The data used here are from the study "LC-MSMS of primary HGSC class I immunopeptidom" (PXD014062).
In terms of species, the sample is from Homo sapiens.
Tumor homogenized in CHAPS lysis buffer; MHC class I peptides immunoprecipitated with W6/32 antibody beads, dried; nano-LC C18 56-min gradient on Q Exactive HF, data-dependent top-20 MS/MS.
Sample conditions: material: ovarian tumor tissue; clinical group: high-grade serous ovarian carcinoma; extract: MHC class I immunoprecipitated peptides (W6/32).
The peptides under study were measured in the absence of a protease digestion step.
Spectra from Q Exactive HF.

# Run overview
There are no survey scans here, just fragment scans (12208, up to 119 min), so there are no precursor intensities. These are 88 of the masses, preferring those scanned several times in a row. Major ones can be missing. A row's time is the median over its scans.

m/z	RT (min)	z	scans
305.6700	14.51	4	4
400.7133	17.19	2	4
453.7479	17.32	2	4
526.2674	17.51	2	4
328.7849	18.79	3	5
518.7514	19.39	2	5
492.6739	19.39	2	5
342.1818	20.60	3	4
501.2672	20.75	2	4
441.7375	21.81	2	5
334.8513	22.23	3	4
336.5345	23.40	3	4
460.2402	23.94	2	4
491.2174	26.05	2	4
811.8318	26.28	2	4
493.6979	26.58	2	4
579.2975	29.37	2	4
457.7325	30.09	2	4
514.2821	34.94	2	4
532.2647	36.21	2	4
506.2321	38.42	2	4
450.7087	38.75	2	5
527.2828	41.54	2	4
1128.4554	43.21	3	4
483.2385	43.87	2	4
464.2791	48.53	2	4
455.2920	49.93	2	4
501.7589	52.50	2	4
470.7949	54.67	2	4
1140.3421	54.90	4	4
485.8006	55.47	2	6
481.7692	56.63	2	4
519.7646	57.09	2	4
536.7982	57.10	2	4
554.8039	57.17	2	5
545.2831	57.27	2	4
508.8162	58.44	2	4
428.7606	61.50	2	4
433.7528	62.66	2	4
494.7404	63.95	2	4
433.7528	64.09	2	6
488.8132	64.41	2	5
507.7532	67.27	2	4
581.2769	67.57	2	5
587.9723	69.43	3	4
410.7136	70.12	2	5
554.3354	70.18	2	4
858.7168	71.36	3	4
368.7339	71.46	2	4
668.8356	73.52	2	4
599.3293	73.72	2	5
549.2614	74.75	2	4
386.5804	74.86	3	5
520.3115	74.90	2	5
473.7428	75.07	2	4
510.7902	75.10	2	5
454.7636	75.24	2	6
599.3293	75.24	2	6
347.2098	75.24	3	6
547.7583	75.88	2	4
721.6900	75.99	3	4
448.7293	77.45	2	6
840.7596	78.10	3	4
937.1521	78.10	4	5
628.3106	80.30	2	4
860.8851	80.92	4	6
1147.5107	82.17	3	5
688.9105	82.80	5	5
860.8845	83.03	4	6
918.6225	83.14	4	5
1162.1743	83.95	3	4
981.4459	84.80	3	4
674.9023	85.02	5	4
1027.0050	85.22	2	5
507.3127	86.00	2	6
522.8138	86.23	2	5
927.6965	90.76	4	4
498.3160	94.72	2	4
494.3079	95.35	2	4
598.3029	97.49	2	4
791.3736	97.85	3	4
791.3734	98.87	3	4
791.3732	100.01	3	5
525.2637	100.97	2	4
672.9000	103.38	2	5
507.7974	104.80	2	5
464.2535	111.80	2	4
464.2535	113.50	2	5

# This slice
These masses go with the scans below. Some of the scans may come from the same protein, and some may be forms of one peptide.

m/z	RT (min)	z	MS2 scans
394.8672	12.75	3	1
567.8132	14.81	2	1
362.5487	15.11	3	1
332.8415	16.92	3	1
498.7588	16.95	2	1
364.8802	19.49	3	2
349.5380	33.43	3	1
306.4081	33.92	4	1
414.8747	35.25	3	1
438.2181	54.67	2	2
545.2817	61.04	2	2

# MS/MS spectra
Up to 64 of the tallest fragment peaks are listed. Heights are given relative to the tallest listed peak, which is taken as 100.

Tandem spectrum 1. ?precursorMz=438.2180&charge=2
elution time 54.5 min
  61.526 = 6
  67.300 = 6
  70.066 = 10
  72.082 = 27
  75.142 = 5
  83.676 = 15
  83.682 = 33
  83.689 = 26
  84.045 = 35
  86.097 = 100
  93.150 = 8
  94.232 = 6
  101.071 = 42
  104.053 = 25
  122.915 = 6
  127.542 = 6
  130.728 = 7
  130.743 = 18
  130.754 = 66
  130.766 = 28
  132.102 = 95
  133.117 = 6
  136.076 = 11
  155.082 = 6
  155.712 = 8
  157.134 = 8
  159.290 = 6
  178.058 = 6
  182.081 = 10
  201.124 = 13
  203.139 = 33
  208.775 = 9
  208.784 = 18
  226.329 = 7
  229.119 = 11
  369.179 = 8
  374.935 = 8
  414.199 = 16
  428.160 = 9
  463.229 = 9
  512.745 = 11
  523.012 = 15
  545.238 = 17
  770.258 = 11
Peak assignments:
132.102	y1 +L
203.139	y2 +A
229.119	b2 +VE
414.199	b5 +AGG
545.238	b6 +M
201.124	a2
72.082	V immonium
84.045	E-H2O immonium
86.097	L/I immonium
101.071	Q immonium
104.053	M immonium
Suggested sequence: VEAGGMQAL [99%]
Protein: Catenin beta-1 (CTNNB1, P35222) (or a close relative)

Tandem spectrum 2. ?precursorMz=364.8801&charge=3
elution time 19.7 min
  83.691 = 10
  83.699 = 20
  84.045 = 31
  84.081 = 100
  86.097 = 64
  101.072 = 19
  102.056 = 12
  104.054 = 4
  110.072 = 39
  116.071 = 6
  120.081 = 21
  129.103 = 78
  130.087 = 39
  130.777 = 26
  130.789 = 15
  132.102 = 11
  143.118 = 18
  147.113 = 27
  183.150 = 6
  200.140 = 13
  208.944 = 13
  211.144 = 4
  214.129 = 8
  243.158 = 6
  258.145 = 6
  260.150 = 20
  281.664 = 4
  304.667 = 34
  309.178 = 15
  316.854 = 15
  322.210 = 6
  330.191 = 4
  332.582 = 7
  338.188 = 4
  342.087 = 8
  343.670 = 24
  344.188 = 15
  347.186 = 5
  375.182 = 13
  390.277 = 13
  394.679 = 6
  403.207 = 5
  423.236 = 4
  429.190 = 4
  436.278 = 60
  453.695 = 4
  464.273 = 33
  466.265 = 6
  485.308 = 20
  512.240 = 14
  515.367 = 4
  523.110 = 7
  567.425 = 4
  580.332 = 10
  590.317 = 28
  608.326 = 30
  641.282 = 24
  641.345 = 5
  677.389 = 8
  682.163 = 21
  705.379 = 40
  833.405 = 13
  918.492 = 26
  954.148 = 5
Peak assignments:
147.113	y1 +K
485.308	y4 +PLQ
243.158	y4++
214.129	b2 +GR
464.273	b4 +IH
608.326	b6 +GS
304.667	b6++
705.379	b7 +P
129.103	y1-H2O
130.087	y1-NH3
258.145	y2-NH3
590.317	b6-H2O
344.188	b7-H2O++
436.278	a4
580.332	a6
84.045	Q-NH3 immonium
84.081	K-NH3 immonium
86.097	L/I immonium
101.072	Q immonium
110.072	H immonium
Suggested sequence: GRIHGSPLQK [99%]
Protein: U3 small nucleolar ribonucleoprotein protein MPP10 (MPHOSPH10, O00566)

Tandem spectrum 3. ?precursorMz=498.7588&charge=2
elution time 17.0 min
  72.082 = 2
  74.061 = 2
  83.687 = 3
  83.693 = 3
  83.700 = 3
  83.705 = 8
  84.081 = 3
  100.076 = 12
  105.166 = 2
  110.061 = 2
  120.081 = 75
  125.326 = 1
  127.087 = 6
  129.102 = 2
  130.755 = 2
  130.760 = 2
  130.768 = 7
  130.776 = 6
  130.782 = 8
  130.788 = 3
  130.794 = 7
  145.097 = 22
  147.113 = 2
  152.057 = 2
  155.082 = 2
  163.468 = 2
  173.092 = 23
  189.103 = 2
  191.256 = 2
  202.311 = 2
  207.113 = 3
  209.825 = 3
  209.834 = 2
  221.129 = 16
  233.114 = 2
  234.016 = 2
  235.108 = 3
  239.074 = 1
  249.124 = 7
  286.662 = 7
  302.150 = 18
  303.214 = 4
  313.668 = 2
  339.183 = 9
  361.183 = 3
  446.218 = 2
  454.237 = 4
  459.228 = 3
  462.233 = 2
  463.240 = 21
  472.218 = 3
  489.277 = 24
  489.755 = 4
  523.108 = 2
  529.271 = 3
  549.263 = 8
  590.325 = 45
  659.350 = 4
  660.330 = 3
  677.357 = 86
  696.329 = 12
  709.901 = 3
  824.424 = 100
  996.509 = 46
Peak assignments:
147.113	y1 +K
303.214	y2 +R
489.277	y4 +GE
590.325	y5 +T
677.357	y6 +S
339.183	y6++
824.424	y7 +F
463.240	y8++ +T
173.092	b2 +AT
129.102	y1-H2O
286.662	y5-H2O++
659.350	y6-H2O
660.330	y6-NH3
454.237	y8-H2O++
155.082	b2-H2O
302.150	b3-H2O
145.097	a2
489.755	prec-H2O++
996.509	prec
207.113	int(FS-CO)
221.129	int(TF-CO)
235.108	int(FS)
249.124	int(TF)
74.061	T immonium
84.081	K-NH3 immonium
120.081	F immonium
Suggested sequence: ATFSTGERK [99%]
Protein: Exosome complex component RRP41 (EXOSC4, Q9NPD3)

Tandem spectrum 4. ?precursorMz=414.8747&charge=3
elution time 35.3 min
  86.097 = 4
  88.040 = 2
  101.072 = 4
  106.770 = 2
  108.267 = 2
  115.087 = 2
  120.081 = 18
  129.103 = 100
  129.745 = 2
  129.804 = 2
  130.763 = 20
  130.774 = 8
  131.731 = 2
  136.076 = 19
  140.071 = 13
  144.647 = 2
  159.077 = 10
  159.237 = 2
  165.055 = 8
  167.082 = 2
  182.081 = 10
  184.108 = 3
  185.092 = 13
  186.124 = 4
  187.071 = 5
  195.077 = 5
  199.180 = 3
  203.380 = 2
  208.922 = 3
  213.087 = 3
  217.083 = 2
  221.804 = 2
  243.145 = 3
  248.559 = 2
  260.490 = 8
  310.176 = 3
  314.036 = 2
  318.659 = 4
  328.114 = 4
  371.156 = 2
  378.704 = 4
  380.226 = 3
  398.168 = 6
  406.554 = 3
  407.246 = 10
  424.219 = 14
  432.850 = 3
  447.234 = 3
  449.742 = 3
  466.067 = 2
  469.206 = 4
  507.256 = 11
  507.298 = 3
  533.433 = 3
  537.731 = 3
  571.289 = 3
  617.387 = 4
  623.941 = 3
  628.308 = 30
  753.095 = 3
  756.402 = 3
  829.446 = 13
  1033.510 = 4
Peak assignments:
182.081	y1 +Y
310.176	y2 +K
424.219	y4 +GG
571.289	y5 +F
628.308	y6 +G
756.402	y7 +K
378.704	y7++
449.742	y9++ +AA
507.256	y10++ +D
213.087	b2-NH3
328.114	b3-NH3
398.168	b4-H2O
469.206	b5-H2O
101.072	a1
243.145	int(GGK)
88.040	D immonium
120.081	F immonium
136.076	Y immonium
Suggested sequence: QTDAAKGFGGKY [99%]
Protein: Hematopoietic lineage cell-specific protein (HCLS1, P14317)

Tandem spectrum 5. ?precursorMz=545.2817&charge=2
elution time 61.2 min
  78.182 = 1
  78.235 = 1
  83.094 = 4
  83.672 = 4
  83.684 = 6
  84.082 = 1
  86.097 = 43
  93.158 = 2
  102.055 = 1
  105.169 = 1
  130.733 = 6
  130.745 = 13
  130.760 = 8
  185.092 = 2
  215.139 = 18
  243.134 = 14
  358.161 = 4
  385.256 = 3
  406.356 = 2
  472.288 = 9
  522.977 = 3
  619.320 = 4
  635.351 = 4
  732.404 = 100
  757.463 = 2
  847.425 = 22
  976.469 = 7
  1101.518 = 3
Peak assignments:
385.256	y3 +PRI
472.288	y4 +S
635.351	y5 +Y
732.404	y6 +P
847.425	y7 +D
976.469	y8 +E
243.134	b2 +IE
358.161	b3 +D
215.139	a2
185.092	int(SP)
86.097	L/I immonium
102.055	E immonium
Suggested sequence: IEDPYSPRI [99%]
Protein: Laminin subunit beta-1 (LAMB1, P07942)

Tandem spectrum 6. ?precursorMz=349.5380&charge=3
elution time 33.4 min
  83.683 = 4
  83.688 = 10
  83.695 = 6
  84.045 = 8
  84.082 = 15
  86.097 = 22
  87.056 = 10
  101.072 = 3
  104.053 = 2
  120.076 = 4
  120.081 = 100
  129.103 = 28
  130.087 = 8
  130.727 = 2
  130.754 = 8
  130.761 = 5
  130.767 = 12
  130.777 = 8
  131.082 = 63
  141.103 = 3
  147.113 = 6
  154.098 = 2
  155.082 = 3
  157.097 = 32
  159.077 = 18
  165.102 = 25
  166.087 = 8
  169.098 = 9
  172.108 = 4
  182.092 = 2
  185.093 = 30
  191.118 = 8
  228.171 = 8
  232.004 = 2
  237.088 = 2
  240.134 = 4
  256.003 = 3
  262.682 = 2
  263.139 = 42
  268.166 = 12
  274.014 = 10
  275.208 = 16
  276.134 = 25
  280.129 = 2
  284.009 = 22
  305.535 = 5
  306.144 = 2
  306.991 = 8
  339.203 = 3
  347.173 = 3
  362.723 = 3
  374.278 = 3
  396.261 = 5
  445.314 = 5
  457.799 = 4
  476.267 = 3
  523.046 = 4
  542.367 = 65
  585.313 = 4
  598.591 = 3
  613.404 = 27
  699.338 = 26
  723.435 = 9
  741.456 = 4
Peak assignments:
147.113	y1 +K
275.208	y2 +K
374.278	y3 +V
445.314	y4 +A
542.367	y5 +P
613.404	y6 +A
741.456	y7 +Q
159.077	b2 +SA
306.144	b3 +F
129.103	y1-H2O
130.087	y1-NH3
362.723	y7-NH3++
131.082	a2
240.134	int(APA)
268.166	int(PAV)
339.203	int(APAV)
347.173	int(AFQ)
396.261	int(PAVK)
84.045	Q-NH3 immonium
84.082	K-NH3 immonium
101.072	Q immonium
120.081	F immonium
Suggested sequence: SAFQAPAVKK [99%]
Protein: Translocating chain-associated membrane protein 1 (TRAM1, Q15629)

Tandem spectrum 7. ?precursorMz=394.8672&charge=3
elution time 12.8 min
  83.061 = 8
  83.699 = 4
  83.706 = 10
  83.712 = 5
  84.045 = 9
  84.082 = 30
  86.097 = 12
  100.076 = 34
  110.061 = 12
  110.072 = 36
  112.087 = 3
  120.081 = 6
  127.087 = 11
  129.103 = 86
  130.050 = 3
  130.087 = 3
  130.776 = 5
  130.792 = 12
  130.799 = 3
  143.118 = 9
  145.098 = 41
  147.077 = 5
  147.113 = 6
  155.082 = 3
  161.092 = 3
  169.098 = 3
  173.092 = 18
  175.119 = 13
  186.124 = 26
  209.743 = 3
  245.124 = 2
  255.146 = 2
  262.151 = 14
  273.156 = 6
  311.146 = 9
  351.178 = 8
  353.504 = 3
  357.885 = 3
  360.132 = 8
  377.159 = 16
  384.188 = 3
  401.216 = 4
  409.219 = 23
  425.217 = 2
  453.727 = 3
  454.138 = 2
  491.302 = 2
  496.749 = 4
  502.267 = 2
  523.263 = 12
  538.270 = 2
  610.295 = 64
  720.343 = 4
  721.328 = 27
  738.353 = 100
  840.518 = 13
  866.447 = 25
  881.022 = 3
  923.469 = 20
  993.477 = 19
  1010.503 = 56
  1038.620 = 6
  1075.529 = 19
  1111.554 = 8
Peak assignments:
175.119	y1 +R
262.151	y2 +S
409.219	y3 +F
523.263	y4 +N
610.295	y5 +S
738.353	y6 +Q
866.447	y7 +K
923.469	y8 +G
1010.503	y9 +S
1111.554	y10 +T
173.092	b2 +AT
245.124	y2-NH3
720.343	y6-H2O
721.328	y6-NH3
425.217	y7-NH3++
453.727	y8-NH3++
993.477	y9-NH3
496.749	y9-H2O++
155.082	b2-H2O
145.098	a2
186.124	int(GK)
255.146	int(SGK-H2O)
273.156	int(SGK)
401.216	int(SGKQ)
84.045	Q-NH3 immonium
84.082	K-NH3 immonium
112.087	R-NH3 immonium
120.081	F immonium
Suggested sequence: ATSGKQSNFSR [99%]
Protein: SPATS2-like protein (SPATS2L, Q9NUQ6)

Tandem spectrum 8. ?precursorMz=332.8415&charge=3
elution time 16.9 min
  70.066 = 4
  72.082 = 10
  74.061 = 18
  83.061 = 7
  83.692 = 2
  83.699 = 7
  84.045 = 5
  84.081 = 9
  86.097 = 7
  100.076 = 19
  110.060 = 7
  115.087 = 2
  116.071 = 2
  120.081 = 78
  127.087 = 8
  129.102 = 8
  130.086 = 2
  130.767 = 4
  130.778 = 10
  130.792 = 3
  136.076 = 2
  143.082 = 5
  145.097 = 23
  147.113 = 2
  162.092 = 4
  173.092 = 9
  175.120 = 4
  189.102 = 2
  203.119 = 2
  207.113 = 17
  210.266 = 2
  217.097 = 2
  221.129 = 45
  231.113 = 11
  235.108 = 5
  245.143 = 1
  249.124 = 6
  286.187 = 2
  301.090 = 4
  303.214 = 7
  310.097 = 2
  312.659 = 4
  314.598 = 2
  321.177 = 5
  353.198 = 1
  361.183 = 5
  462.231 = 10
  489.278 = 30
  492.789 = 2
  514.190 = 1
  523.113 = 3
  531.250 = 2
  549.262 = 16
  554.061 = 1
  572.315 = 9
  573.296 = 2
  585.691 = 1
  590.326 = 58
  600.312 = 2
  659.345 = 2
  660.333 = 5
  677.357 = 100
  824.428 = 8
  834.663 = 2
The same neutral mass as scan 3, at another charge and at about the same time. Recurring here: that scan's b2, y1, y2, y4, y5, y6 and y7.
Peak assignments:
147.113	y1 +K
74.061	y1++
303.214	y2 +R
489.278	y4 +GE
245.143	y4++
590.326	y5 +T
677.357	y6 +S
824.428	y7 +F
173.092	b2 +AT
129.102	y1-H2O
130.086	y1-NH3
286.187	y2-NH3
572.315	y5-H2O
573.296	y5-NH3
659.345	y6-H2O
660.333	y6-NH3
145.097	a2
207.113	int(FS-CO)
217.097	int(FS-H2O)
221.129	int(TF-CO)
231.113	int(TF-H2O)
235.108	int(FS)
249.124	int(TF)
84.045	E-H2O immonium
84.081	K-NH3 immonium
120.081	F immonium
Suggested sequence: ATFSTGERK [99%]
Protein: Exosome complex component RRP41 (EXOSC4, Q9NPD3)

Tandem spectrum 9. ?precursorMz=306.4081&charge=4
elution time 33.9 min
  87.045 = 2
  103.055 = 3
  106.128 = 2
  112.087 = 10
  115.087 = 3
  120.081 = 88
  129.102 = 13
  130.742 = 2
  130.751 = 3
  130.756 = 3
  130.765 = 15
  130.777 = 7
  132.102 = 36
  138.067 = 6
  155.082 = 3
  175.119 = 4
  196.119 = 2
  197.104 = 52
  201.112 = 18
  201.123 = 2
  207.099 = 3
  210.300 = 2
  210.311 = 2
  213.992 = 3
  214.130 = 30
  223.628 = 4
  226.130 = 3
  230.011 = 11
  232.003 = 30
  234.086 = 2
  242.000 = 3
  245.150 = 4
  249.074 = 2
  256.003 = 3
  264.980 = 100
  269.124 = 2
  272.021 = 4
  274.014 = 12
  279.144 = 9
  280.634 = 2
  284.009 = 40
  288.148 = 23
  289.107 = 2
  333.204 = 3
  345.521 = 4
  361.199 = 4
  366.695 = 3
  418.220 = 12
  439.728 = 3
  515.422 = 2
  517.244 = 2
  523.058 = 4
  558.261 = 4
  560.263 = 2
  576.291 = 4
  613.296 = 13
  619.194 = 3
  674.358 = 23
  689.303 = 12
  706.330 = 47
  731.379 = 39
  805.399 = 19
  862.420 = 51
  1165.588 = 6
Peak assignments:
706.330	y5
805.399	y6 +V
862.420	y7 +G
288.148	y7+++
1165.588	y9 +RF
214.130	b2 +GR
361.199	b3 +F
418.220	b4 +G
560.263	y4-NH3
280.634	y4-NH3++
689.303	y5-NH3
196.119	b2-H2O
197.104	b2-NH3
333.204	a3
112.087	R-NH3 immonium
120.081	F immonium
Suggested sequence: GRFGVERDRM [99%]
Protein: Hematopoietic lineage cell-specific protein (HCLS1, P14317)

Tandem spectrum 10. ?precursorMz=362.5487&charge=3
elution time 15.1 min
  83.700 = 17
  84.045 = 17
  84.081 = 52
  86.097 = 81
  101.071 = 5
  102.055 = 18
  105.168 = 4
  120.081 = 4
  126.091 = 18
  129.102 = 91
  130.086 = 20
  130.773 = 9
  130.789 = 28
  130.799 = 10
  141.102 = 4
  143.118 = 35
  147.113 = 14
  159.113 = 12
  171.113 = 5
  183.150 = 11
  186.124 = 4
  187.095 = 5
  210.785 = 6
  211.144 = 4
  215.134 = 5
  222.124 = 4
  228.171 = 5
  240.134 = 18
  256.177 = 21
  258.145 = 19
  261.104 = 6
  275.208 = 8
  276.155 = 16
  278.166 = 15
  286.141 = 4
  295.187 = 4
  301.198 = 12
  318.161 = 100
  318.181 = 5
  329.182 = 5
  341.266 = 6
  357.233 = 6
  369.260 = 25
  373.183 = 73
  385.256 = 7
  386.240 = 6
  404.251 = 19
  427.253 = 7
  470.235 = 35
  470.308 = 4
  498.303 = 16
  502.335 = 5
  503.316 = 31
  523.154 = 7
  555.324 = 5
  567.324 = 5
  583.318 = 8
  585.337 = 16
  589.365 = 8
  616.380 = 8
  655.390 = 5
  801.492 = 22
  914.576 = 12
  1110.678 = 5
Peak assignments:
147.113	y1 +K
276.155	y2 +E
404.251	y3 +K
503.316	y4 +V
357.233	y6++ +PI
373.183	b3 +TRD
187.095	b3++
470.235	b4 +P
583.318	b5 +I
129.102	y1-H2O
130.086	y1-NH3
258.145	y2-H2O
386.240	y3-H2O
555.324	a5
84.045	E-H2O immonium
84.081	K-NH3 immonium
86.097	L/I immonium
102.055	E immonium
Suggested sequence: TRDPIVKEK [99%]
Protein: Armadillo repeat-containing X-linked protein 3 (ARMCX3, Q9UH62)
Likely interfering peptide: RVLESVQKK [z=3] - b2 256.177, y2 275.208, b3 369.260, b4 498.303, y4 502.335, b5 585.337, y5 589.365

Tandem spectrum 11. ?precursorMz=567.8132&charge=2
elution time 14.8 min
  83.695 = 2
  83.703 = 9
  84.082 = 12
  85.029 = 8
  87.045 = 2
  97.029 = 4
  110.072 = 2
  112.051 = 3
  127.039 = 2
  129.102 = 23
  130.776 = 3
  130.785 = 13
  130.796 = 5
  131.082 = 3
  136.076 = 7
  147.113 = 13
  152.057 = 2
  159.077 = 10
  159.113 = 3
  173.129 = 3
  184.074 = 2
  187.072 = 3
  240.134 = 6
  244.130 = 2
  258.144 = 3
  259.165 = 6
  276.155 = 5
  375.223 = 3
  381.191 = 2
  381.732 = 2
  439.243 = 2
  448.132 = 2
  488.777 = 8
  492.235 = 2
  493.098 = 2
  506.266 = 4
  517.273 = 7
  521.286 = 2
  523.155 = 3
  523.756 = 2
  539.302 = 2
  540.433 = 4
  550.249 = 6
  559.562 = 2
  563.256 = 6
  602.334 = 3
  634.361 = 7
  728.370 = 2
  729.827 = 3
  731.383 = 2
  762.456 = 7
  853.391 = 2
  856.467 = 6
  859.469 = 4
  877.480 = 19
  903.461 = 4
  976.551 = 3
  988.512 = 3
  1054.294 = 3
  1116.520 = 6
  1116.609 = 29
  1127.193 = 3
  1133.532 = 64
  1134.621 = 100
Peak assignments:
147.113	y1 +K
276.155	y2 +E
375.223	y3 +V
506.266	y4 +M
634.361	y5 +K
762.456	y6 +K
381.732	y6++
877.480	y7 +D
439.243	y7++
976.551	y8 +V
488.777	y8++
539.302	y9++ +T
159.077	b2 +GT
258.144	b3 +V
859.469	b8
988.512	b9 +E
129.102	y1-H2O
240.134	b3-H2O
131.082	a2
1134.621	prec
84.082	K-NH3 immonium
Suggested sequence: GTVDKKMVEK [99%]
Protein: E3 ubiquitin-protein ligase CBL (CBL, P22681)

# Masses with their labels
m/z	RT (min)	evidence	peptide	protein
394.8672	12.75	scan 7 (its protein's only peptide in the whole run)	ATSGKQSNFSR	SPATS2L (rests on one peptide)
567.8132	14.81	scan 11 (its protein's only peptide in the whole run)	GTVDKKMVEK	CBL (rests on one peptide)
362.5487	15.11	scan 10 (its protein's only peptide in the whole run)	TRDPIVKEK	ARMCX3 (rests on one peptide)
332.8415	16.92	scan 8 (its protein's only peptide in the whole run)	ATFSTGERK	EXOSC4 (rests on one peptide)
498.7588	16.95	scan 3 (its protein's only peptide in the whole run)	ATFSTGERK	EXOSC4 (rests on one peptide)
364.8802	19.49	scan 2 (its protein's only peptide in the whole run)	GRIHGSPLQK	MPHOSPH10 (rests on one peptide)
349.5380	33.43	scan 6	SAFQAPAVKK	TRAM1
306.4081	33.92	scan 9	GRFGVERDRM	HCLS1
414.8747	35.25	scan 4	QTDAAKGFGGKY	HCLS1
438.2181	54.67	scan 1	VEAGGMQAL	CTNNB1 (or a close relative)
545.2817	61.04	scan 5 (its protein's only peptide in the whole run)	IEDPYSPRI	LAMB1 (rests on one peptide)

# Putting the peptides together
- Scans 4 and 9: 2 peptides of Hematopoietic lineage cell-specific protein (HCLS1, P14317). These scans cover residues 85-94 and 113-124 of its 486 residues.